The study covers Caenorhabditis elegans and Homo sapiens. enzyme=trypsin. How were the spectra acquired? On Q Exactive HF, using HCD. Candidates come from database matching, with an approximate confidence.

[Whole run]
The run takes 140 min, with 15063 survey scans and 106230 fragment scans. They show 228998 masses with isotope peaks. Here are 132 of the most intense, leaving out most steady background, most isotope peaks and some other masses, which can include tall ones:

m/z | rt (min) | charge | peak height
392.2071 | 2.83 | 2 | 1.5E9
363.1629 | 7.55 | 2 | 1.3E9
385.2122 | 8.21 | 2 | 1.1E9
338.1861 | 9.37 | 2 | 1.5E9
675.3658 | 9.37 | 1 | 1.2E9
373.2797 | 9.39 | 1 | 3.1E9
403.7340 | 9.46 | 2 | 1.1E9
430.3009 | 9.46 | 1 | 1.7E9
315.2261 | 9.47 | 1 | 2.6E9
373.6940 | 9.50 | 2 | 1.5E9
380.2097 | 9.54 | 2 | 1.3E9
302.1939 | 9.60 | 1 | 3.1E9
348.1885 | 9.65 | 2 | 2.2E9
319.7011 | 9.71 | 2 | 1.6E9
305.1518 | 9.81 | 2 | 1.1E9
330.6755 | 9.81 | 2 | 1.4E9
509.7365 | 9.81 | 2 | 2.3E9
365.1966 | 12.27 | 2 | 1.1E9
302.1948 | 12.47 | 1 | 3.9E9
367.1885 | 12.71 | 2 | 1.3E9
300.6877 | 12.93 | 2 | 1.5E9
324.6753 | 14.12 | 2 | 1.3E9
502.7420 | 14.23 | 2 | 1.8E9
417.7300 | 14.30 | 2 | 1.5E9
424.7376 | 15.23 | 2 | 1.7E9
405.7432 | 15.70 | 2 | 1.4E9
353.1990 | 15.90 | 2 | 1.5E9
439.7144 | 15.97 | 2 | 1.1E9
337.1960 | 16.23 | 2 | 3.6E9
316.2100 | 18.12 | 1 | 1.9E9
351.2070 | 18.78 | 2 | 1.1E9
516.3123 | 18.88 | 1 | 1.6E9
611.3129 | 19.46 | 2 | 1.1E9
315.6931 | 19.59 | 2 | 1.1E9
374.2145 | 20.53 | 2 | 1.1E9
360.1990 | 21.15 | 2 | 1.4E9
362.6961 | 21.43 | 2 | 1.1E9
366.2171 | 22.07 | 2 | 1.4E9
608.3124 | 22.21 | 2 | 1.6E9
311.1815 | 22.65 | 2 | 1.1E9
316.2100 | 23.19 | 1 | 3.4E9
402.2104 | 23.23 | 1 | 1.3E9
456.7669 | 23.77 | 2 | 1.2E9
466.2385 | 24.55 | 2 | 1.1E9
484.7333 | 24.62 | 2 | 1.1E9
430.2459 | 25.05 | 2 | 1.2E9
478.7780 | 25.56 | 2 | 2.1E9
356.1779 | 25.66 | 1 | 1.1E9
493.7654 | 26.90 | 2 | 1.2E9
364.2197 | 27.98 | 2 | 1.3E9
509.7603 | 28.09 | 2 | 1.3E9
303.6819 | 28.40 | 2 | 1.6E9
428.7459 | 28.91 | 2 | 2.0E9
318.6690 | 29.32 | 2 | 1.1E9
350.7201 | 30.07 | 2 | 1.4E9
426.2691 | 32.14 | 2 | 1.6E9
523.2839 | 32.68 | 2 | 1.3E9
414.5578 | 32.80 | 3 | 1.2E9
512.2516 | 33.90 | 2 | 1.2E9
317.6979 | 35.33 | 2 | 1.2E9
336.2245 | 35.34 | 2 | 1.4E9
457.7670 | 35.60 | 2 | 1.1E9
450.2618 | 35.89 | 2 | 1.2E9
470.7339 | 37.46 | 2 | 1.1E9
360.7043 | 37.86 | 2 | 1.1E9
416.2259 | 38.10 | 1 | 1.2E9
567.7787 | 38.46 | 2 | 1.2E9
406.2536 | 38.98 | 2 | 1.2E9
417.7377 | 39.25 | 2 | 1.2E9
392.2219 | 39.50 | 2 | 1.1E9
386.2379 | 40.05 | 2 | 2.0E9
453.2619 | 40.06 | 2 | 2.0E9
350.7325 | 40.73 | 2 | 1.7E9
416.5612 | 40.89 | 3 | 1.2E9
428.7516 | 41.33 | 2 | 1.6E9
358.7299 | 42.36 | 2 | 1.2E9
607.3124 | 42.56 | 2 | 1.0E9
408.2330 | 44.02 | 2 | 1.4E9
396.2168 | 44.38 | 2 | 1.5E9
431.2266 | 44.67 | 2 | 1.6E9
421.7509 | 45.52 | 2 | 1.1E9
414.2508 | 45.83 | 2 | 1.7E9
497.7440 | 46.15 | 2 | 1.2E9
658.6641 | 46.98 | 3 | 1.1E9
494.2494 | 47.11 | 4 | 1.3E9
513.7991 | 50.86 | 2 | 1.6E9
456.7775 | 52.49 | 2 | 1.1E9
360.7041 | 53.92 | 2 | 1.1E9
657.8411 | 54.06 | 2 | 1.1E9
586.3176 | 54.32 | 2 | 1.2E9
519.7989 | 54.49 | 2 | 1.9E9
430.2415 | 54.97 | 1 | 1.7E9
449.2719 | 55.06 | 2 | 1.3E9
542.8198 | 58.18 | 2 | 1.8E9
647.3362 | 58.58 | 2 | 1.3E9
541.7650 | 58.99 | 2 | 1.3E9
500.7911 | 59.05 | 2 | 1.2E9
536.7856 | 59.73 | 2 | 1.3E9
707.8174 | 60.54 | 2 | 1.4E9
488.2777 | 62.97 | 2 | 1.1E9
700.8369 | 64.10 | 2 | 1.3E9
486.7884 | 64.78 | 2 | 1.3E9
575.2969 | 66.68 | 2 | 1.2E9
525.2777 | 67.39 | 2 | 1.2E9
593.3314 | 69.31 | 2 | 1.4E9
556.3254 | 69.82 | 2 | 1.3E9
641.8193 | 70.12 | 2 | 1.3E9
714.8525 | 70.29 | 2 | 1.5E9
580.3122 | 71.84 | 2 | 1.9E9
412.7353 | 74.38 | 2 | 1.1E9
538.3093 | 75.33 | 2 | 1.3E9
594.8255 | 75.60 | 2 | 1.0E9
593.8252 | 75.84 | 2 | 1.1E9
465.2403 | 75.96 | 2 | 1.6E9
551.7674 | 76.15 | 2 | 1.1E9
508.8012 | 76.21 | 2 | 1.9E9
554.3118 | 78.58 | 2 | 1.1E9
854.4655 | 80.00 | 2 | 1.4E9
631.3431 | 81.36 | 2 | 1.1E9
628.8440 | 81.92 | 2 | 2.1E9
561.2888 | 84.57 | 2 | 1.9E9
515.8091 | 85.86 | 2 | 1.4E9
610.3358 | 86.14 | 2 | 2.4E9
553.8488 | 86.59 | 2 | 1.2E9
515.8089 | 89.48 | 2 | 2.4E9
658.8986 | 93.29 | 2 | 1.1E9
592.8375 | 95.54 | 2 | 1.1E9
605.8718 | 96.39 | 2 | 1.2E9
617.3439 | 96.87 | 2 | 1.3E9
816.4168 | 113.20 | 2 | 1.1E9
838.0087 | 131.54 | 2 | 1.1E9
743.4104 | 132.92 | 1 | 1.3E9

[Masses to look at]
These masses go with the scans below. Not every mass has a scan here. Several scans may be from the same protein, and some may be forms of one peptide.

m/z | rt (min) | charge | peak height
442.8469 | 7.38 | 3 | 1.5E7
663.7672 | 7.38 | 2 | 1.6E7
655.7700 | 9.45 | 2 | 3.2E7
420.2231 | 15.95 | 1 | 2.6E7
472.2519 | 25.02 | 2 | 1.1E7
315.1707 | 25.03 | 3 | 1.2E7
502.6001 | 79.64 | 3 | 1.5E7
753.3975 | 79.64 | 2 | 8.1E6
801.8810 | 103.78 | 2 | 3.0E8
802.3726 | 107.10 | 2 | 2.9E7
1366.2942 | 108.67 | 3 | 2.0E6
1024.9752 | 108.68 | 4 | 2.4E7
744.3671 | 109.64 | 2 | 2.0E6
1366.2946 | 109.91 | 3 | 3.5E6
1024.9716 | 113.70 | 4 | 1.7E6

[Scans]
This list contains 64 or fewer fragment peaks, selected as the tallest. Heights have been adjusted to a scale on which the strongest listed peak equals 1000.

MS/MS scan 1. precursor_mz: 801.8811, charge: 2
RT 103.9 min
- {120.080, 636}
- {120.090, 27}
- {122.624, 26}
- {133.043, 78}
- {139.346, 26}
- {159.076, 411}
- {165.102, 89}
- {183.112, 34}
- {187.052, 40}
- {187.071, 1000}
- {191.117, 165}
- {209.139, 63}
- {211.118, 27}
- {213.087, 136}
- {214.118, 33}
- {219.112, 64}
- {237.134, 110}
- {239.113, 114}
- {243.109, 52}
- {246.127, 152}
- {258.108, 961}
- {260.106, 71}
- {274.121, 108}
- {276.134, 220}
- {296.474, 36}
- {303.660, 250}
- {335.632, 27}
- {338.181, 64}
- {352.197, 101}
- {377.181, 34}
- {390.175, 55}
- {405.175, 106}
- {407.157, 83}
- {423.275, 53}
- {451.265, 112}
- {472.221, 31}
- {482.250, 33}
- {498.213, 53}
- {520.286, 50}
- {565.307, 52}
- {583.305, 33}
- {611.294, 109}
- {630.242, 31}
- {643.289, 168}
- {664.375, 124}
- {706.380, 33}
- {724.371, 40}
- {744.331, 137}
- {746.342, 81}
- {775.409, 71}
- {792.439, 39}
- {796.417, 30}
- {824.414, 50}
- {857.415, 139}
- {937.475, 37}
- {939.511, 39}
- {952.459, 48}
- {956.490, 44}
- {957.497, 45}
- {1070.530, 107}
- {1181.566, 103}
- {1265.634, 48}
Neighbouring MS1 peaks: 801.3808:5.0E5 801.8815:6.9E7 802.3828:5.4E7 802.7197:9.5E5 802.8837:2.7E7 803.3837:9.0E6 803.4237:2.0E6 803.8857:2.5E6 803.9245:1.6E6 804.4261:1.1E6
Annotated peaks:
y3 407.16
y5 643.29
y6 744.33
y7 857.42
y8 956.49
y9 1070.53
b2 187.07
b3 258.11
b4 405.18
b7 746.34
y10-NH3 1181.57
b6-NH3 630.24
a2 159.08
a4 377.18
int AF-CO 191.12
int HV-CO 209.14
int TH-CO 211.12
int NV 214.12
int AF 219.11
int HV 237.13
int TH 239.11
int QN 243.11
int C[Carbamidomethyl]L-CO 246.13
int VC[Carbamidomethyl] 260.11
int C[Carbamidomethyl]L 274.12
int FQ 276.13
int THV 338.18
int LTH 352.20
int FQN 390.18
int VLTH 451.27
int THVC[Carbamidomethyl] 498.21
imm. F 120.08
imm. C(cam) 133.04
y8 isotope 957.50
Peptide call: DAAFQNVLTHVC[Carbamidomethyl]LD
Confidence: 99%
Other possibilities: none
Protein: Outer mitochondrial transmembrane helix translocase (ATAD1, Q8NBU5, Homo sapiens)

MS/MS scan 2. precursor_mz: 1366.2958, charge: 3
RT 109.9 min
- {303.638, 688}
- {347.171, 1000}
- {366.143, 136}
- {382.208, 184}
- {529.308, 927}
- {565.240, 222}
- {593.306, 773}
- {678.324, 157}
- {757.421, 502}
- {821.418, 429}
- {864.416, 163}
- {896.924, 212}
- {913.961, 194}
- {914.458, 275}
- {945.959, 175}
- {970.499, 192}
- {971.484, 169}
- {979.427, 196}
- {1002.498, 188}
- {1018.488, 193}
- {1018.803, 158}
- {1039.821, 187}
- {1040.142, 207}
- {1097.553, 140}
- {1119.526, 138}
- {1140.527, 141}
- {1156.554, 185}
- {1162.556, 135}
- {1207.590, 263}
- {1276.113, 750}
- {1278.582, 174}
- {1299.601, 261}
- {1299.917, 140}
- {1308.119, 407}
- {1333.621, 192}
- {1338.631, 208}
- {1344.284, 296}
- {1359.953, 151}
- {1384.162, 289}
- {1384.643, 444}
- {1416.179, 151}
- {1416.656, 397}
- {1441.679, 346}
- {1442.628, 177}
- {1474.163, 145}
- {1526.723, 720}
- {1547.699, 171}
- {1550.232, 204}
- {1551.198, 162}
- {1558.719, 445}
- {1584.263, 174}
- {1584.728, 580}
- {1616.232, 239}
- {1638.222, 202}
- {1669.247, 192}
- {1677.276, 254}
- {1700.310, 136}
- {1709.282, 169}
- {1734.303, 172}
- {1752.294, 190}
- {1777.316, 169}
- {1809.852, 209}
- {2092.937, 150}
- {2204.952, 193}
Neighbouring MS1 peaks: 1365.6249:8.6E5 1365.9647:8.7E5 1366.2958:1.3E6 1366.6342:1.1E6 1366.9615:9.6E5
Annotated peaks:
y5 593.31
y7 821.42
y17^2+ 945.96
y18^2+ 1002.50
y23^2+ 1308.12
y25^2+ 1416.18
y28^2+ 1558.72
y29^2+ 1616.23
y30^2+ 1709.28
b3 347.17
b5 565.24
b6 678.32
b7 864.42
b8 979.43
b19 2204.95
y5-CH4SO 529.31
y7-CH4SO 757.42
y10-CH4SO 1097.55
y17-CH4SO^2+ 913.96
y18-CH4SO^2+ 970.50
y23-CH4SO^2+ 1276.11
y23-NH3^2+ 1299.60
y25-CH4SO^2+ 1384.16
y28-CH4SO^2+ 1526.72
y28-NH3^2+ 1550.23
y30-CH4SO^2+ 1677.28
precursor-CH4SO^3+ 1344.28
precursor-NH3^3+ 1359.95
int FMS 366.14
y17-CH4SO^2+ isotope 914.46
Peptide call: AQFMSLWDGLDTDHSC[Carbamidomethyl]QVIVMGATNRPQDLDSAIM[Oxidation]R selected as M+2
Confidence: 90%
Other possibilities: none
Protein: Outer mitochondrial transmembrane helix translocase (ATAD1, Q8NBU5, Homo sapiens)

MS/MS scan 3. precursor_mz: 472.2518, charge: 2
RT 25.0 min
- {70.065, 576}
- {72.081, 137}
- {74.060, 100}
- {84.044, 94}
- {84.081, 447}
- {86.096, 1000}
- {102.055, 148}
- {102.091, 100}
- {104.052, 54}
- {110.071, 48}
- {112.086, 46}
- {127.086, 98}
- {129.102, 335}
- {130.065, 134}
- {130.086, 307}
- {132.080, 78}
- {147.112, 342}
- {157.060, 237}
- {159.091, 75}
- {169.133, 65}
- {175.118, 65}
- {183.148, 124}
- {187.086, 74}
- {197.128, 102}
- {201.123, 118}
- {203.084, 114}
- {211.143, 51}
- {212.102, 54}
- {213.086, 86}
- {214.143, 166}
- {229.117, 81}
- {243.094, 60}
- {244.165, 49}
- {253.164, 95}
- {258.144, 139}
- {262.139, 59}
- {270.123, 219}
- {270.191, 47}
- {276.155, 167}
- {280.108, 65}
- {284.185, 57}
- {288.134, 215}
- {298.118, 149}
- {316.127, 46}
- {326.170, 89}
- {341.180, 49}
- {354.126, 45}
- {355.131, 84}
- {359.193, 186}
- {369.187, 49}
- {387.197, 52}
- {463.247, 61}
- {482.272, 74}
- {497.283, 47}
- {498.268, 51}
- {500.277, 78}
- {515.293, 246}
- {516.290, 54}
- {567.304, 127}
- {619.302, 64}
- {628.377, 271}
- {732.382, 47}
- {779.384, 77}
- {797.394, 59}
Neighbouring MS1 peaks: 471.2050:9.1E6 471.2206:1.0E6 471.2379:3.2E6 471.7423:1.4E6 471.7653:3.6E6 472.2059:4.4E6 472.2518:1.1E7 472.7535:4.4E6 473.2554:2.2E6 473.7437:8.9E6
Annotated peaks:
y1 147.11
y2 262.14
y3 359.19
y4 515.29
y5 628.38
b2 316.13
b6 797.39
y1-H2O 129.10
y1-NH3 130.09
y3-H2O 341.18
y4-H2O 497.28
y4-NH3 498.27
b2-H2O 298.12
b4-H2O 567.30
b6-H2O 779.38
a1 102.06
a2 288.13
precursor-H2O^2+ 463.25
int PD 213.09
int IR 270.19
int RPD 369.19
int IRPD 482.27
imm. P 70.07
imm. E-H2O 84.04
imm. K-NH3 84.08
imm. L/I 86.10
imm. R-NH3 112.09
imm. W 159.09
Peptide call: EWIRPDK
Confidence: 99%
Other possibilities: none
Protein: Distal membrane-arm assembly complex protein 2 (DMAC2, Q9NW81, Homo sapiens)

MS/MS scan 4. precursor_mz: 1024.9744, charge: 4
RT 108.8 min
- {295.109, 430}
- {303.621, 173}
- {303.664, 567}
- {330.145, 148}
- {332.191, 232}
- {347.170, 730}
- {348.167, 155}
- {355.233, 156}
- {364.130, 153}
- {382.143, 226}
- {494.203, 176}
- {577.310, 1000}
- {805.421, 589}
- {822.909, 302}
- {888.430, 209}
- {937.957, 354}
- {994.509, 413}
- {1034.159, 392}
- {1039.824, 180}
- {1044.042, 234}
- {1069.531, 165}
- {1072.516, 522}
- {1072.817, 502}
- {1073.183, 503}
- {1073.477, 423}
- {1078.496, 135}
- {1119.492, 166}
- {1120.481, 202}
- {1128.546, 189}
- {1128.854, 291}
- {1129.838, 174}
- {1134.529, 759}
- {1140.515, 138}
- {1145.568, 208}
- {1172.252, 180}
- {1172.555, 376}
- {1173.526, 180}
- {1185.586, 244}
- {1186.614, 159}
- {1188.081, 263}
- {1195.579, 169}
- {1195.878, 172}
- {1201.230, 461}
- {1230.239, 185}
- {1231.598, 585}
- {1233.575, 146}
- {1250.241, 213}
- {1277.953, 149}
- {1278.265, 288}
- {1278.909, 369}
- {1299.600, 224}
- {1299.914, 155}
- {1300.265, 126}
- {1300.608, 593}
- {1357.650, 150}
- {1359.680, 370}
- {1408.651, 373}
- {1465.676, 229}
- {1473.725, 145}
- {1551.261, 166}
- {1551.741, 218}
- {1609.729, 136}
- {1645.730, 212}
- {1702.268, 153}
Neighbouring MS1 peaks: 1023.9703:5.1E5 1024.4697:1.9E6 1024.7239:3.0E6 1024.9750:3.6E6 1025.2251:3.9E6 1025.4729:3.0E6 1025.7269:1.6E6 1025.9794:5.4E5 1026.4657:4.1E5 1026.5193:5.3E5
Annotated peaks:
y5 577.31
y7 805.42
y10 1145.57
y15^2+ 822.91
y16^2+ 888.43
y17^2+ 937.96
y18^2+ 994.51
y19^2+ 1044.04
y21^2+ 1188.08
y22^2+ 1231.60
y24^2+ 1357.65
y26^2+ 1465.68
y28^3+ 1034.16
y29^3+ 1072.52
y30^3+ 1134.53
y32^3+ 1201.23
y33^3+ 1250.24
b3 347.17
b4 494.20
b29^2+ 1645.73
b30^2+ 1702.27
b31^3+ 1173.53
y10-NH3 1128.55
b3-NH3 330.15
int FM[Oxidation] 295.11
int FM[Oxidation]S-H2O 364.13
int FM[Oxidation]S 382.14
Peptide call: AQFM[Oxidation]SLWDGLDTDHSC[Carbamidomethyl]QVIVMGATNRPQDLDSAIMR selected as M+2
Confidence: 90%
Other possibilities: AQFMSLW[Oxidation]DGLDTDHSC[Carbamidomethyl]QVIVMGATNRPQDLDSAIMR selected as M+2 - 5%
Protein: Outer mitochondrial transmembrane helix translocase (ATAD1, Q8NBU5, Homo sapiens)

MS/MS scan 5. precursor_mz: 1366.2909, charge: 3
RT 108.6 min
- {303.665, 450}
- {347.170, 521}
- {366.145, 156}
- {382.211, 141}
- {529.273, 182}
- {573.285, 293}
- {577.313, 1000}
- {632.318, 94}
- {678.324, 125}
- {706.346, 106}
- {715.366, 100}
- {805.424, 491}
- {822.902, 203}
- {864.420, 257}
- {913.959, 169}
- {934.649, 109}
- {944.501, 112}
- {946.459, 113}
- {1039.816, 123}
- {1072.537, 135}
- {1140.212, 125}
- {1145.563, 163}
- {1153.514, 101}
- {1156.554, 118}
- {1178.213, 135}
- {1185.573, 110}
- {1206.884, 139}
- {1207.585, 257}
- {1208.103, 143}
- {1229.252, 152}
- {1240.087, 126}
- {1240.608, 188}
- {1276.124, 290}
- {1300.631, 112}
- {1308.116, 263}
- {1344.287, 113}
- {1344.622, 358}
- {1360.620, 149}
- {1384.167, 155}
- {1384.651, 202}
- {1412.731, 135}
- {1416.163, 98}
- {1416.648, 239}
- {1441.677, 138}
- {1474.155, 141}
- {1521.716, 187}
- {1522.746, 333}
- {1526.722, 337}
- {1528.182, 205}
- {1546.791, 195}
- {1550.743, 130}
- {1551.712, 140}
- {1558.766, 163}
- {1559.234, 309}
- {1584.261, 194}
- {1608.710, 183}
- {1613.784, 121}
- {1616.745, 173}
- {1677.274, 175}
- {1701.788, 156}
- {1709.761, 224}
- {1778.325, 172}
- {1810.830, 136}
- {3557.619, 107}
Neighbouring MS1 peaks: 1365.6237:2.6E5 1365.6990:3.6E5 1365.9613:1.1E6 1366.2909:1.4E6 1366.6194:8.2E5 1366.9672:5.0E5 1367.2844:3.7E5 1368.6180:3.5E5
Annotated peaks:
y5 577.31
y7 805.42
y10 1145.56
y10^2+ 573.29
y17^2+ 946.46
y22^2+ 1240.09
y25^2+ 1416.65
y26^2+ 1474.16
y28^2+ 1559.23
y29^2+ 1616.75
y30^2+ 1709.76
b3 347.17
b6 678.32
b7 864.42
y25-CH4SO^2+ 1384.65
y27-H2O^2+ 1521.72
precursor-CH4SO^3+ 1344.62
Peptide call: AQFMSLWDGLDTDHSC[Carbamidomethyl]QVIVM[Oxidation]GATN[Deamidated]RPQDLDSAIMR selected as M+1
Confidence: 80%
Other possibilities: AQFMSLWDGLDTDHSC[Carbamidomethyl]Q[Deamidated]VIVM[Oxidation]GATNRPQDLDSAIMR selected as M+1 - 5%
Protein: Outer mitochondrial transmembrane helix translocase (ATAD1, Q8NBU5, Homo sapiens)

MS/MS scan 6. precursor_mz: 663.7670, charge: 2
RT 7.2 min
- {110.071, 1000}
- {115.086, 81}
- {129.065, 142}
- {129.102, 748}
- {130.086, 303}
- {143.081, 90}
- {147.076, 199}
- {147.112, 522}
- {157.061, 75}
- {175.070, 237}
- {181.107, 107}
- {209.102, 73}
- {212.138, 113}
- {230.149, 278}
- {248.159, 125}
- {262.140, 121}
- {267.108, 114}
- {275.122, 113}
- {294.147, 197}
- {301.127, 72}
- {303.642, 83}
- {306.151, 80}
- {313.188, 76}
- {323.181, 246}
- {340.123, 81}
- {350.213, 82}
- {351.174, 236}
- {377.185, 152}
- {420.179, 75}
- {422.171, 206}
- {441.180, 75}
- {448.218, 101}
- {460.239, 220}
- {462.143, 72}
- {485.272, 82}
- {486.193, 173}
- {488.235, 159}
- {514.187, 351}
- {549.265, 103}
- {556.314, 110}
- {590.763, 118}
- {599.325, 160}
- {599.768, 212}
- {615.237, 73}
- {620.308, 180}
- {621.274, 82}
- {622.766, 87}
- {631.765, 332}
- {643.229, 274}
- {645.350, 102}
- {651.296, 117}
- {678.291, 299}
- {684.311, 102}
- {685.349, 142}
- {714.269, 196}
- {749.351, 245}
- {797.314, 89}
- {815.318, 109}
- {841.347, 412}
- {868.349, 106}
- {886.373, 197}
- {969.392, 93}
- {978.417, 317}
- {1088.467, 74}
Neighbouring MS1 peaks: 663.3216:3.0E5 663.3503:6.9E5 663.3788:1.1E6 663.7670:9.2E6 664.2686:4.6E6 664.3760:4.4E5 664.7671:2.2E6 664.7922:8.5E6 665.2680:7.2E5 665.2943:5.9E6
Annotated peaks:
y1 147.11
y2 294.15
y3 441.18
b2 175.07
b5 514.19
b6 643.23
b7 714.27
b8 815.32
y1-H2O 129.10
y1-NH3 130.09
y2-CH4SO 230.15
y3-CH4SO 377.19
y4-CH4SO 448.22
y5-CH4SO 549.27
y6-CH4SO 620.31
y7-CH4SO 749.35
y10-CH4SO 1088.47
b2-H2O 157.06
b10-CH4SO 969.39
a2 147.08
a5 486.19
a6 615.24
precursor-CH4SO^2+ 631.77
int SDH 340.12
imm. H 110.07
Peptide call: SSSDHEATAM[Oxidation]M[Oxidation]K
Confidence: 99%
Other possibilities: none
Protein: Outer mitochondrial transmembrane helix translocase (ATAD1, Q8NBU5, Homo sapiens)

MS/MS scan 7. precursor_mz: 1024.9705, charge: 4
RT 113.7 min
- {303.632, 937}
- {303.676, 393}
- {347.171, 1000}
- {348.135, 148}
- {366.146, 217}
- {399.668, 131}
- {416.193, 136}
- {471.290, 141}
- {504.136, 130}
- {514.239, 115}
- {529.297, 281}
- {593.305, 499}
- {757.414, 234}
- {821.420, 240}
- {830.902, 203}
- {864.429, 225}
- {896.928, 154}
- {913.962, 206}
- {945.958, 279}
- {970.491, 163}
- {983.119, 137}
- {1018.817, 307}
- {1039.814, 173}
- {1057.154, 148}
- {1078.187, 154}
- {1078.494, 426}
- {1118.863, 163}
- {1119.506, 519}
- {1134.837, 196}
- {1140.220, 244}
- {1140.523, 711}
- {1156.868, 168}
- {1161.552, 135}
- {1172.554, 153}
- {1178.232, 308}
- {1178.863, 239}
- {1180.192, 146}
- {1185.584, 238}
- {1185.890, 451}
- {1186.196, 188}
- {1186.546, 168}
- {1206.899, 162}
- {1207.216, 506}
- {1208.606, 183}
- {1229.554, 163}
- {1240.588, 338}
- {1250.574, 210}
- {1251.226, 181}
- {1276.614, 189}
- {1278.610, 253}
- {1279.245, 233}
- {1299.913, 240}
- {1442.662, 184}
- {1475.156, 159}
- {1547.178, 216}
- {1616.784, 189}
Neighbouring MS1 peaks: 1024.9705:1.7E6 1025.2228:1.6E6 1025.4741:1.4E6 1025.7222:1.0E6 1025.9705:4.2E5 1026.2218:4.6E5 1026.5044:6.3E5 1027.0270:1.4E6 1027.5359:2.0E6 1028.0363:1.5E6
Annotated peaks:
y5 593.31
y7 821.42
y10 1161.55
y15^2+ 830.90
y17^2+ 945.96
b3 347.17
y7-CH4SO 757.41
y17-CH4SO^2+ 913.96
Peptide call: AQFMSLWDGLDTDHSC[Carbamidomethyl]QVIVMGATNRPQDLDSAIM[Oxidation]R selected as M+2
Confidence: 35%
Other possibilities: AQFMSLWDGLDTDHSC[Carbamidomethyl]Q[Deamidated]VIVMGATNRPQDLDSAIM[Oxidation]R selected as M+1 - 20%
Protein: Outer mitochondrial transmembrane helix translocase (ATAD1, Q8NBU5, Homo sapiens), if the peptide is right

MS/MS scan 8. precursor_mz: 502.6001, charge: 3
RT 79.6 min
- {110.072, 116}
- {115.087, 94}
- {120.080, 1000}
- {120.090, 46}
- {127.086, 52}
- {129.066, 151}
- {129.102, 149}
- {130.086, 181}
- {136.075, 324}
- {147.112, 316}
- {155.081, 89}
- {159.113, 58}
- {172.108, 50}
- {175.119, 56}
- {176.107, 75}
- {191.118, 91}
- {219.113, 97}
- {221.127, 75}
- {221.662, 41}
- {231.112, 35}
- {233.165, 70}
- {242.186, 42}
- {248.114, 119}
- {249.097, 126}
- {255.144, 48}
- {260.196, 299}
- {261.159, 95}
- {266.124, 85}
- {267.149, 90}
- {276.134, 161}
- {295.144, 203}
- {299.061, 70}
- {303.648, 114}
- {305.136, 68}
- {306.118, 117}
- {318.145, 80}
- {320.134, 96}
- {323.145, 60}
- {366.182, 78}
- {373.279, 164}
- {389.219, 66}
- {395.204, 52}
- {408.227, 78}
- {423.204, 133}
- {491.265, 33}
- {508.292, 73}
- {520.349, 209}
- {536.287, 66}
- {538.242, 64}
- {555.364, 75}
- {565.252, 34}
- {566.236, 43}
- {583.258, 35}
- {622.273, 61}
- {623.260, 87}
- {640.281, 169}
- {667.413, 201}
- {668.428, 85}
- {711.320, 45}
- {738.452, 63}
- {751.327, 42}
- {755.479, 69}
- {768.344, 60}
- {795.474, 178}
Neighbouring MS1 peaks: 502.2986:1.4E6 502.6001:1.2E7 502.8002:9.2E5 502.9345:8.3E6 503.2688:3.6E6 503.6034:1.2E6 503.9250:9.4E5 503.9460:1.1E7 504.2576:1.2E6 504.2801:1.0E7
Annotated peaks:
y1 147.11
y2 260.20
y3 373.28
y4 520.35
y5 667.41
y6 738.45
y7 795.47
b2 266.12
b3 323.15
b5 583.26
b6 640.28
b7 711.32
b8 768.34
y1-H2O 129.10
y1-NH3 130.09
y2-H2O 242.19
b2-H2O 248.11
b2-NH3 249.10
b3-H2O 305.14
b3-NH3 306.12
b5-H2O 565.25
b5-NH3 566.24
b6-H2O 622.27
b6-NH3 623.26
int GP-CO 127.09
int GA 129.07
int GP 155.08
int AF-CO 191.12
int AF 219.11
int FI-CO 233.17
int FI 261.16
int FF-CO 267.15
int GAF 276.13
int FF 295.14
int GPY 318.15
int AFF 366.18
int FFI 408.23
int GAFF 423.20
imm. H 110.07
imm. F 120.08
imm. Y 136.08
Peptide call: QHGPYGAGAFFILK
Confidence: 99%
Other possibilities: none
Protein: Distal membrane-arm assembly complex protein 2 (DMAC2, Q9NW81, Homo sapiens)

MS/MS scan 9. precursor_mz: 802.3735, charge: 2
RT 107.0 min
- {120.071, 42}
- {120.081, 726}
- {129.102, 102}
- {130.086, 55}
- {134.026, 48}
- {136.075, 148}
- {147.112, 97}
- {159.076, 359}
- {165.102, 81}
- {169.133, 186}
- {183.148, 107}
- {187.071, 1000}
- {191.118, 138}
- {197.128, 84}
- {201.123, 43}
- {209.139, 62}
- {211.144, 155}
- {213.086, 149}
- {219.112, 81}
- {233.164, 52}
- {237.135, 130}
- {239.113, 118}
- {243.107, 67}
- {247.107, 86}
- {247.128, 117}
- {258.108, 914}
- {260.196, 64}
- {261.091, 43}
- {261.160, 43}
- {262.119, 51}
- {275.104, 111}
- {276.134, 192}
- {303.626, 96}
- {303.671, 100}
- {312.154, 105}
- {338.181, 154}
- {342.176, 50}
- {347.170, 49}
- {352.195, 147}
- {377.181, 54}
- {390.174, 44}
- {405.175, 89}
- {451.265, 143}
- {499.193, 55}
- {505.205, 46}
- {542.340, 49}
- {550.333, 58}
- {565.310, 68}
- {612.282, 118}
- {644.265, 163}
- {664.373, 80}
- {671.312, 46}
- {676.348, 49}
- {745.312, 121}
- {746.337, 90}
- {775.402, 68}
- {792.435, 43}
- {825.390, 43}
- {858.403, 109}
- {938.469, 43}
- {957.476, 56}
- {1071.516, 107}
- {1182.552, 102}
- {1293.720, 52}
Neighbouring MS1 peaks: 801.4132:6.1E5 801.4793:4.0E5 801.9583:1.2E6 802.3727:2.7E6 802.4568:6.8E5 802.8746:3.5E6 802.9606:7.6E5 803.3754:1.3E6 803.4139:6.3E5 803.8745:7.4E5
Annotated peaks: nothing assigned
Peptide call: none found

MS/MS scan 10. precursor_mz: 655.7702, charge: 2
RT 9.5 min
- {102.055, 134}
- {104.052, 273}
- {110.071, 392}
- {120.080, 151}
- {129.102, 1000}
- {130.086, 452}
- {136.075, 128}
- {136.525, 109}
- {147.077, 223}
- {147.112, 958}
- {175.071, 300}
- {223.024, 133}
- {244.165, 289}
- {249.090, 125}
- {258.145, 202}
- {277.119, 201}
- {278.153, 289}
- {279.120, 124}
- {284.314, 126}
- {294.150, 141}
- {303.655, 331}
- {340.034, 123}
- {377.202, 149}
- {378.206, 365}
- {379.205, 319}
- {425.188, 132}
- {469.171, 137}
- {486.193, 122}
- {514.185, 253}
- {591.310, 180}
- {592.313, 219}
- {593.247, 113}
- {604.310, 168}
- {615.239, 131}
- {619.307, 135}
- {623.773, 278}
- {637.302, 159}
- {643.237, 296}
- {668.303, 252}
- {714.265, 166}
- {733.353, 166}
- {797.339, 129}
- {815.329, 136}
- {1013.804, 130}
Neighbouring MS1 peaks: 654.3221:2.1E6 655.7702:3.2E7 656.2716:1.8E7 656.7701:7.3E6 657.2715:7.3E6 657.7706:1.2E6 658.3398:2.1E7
Relative to scan 6, the neutral mass is about 15.99 Da lighter. The peaks in common include scan 6's b2, b5, b6, b7, b8 and y1. Moved by the same mass: that scan's y2 to 278.15, y3 to 425.19.
Annotated peaks:
y1 147.11
y2 278.15
y3 425.19
y6 668.30
y7 797.34
b2 175.07
b5 514.19
b6 643.24
b7 714.27
b8 815.33
y1-H2O 129.10
y1-NH3 130.09
y6-CH4SO 604.31
y7-CH4SO 733.35
a2 147.08
a5 486.19
a6 615.24
precursor-CH4SO^2+ 623.77
imm. E 102.06
imm. M 104.05
imm. H 110.07
Peptide call: SSSDHEATAM[Oxidation]MK
Confidence: 65%
Other possibilities: SSSDHEATAMM[Oxidation]K - 35%
Protein: Outer mitochondrial transmembrane helix translocase (ATAD1, Q8NBU5, Homo sapiens)

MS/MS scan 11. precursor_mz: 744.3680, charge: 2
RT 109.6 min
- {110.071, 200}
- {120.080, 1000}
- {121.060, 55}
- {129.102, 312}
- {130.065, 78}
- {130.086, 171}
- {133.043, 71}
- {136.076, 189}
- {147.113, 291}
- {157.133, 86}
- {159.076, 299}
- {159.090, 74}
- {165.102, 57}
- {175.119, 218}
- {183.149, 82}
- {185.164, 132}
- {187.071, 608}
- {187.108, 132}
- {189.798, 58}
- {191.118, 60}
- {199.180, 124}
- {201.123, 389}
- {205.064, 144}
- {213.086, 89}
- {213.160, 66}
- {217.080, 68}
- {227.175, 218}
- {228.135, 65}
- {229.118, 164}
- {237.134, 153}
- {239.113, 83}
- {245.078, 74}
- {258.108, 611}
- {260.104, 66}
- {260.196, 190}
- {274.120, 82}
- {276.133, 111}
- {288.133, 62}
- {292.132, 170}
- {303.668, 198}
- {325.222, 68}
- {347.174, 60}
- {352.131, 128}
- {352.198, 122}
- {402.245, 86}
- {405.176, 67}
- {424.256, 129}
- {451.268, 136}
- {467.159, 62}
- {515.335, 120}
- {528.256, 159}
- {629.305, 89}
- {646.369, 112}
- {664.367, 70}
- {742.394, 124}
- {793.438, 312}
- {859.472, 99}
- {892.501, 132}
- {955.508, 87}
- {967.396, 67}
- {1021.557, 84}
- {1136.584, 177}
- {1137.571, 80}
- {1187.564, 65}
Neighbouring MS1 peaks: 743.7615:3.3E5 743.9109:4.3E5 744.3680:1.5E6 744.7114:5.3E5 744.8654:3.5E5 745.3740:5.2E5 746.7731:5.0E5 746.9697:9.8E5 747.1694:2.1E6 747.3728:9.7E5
Against scan 1, this peptide measures about 115.03 Da lighter. The peaks in common include scan 1's b2, b3 and b4. Moved by the same mass: scan 1's y3 to 292.13 (y2 here), y5 to 528.26 (y4 here), y6 to 629.31 (y5 here), y7 to 742.39 (y6 here), y9 to 955.51 (y8 here).
Annotated peaks:
y2 292.13
y4 528.26
y5 629.31
y6 742.39
y8 955.51
b2 187.07
b3 258.11
b4 405.18
y2-H2O 274.12
a2 159.08
int LTH 352.20
int VLTH 451.27
imm. H 110.07
imm. F 120.08
imm. C(cam) 133.04
Peptide call: DAAFQNVLTHVC[Carbamidomethyl]L
Confidence: 99%
Other possibilities: none
Protein: Outer mitochondrial transmembrane helix translocase (ATAD1, Q8NBU5, Homo sapiens)

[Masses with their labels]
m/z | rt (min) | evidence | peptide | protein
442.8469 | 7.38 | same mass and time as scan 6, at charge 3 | SSSDHEATAM[Oxidation]M[Oxidation]K | ATAD1
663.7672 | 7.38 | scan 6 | SSSDHEATAM[Oxidation]M[Oxidation]K | ATAD1
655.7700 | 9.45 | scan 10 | SSSDHEATAM[Oxidation]MK (site uncertain) | ATAD1
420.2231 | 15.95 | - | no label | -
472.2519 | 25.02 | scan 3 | EWIRPDK | DMAC2
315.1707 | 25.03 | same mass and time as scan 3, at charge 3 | EWIRPDK | DMAC2
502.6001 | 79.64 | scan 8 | QHGPYGAGAFFILK | DMAC2
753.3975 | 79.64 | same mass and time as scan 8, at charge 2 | QHGPYGAGAFFILK | DMAC2
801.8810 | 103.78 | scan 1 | DAAFQNVLTHVC[Carbamidomethyl]LD | ATAD1
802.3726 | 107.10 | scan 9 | no label | -
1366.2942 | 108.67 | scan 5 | AQFMSLWDGLDTDHSC[Carbamidomethyl]QVIVM[Oxidation]GATN[Deamidated]RPQDLDSAIMR selected as M+1 (uncertain) | ATAD1
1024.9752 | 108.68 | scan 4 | AQFM[Oxidation]SLWDGLDTDHSC[Carbamidomethyl]QVIVMGATNRPQDLDSAIMR selected as M+2 (site uncertain) | ATAD1
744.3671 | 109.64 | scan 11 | DAAFQNVLTHVC[Carbamidomethyl]L | ATAD1
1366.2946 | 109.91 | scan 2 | AQFMSLWDGLDTDHSC[Carbamidomethyl]QVIVMGATNRPQDLDSAIM[Oxidation]R selected as M+2 | ATAD1
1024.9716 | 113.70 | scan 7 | AQFMSLWDGLDTDHSC[Carbamidomethyl]QVIVMGATNRPQDLDSAIM[Oxidation]R selected as M+2 (only a guess) | ATAD1, if the peptide is right

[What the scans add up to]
- Scans 1, 2, 4, 5, 6, 10 and 11: 4 peptides of Outer mitochondrial transmembrane helix translocase (ATAD1, Q8NBU5, Homo sapiens). These scans cover residues 202-249 and 348-361 of its 361 residues. Scan 7 may belong here too.
- Scans 3 and 8: 2 peptides of Distal membrane-arm assembly complex protein 2 (DMAC2, Q9NW81, Homo sapiens). These scans cover residues 80-93 and 104-110 of its 257 residues.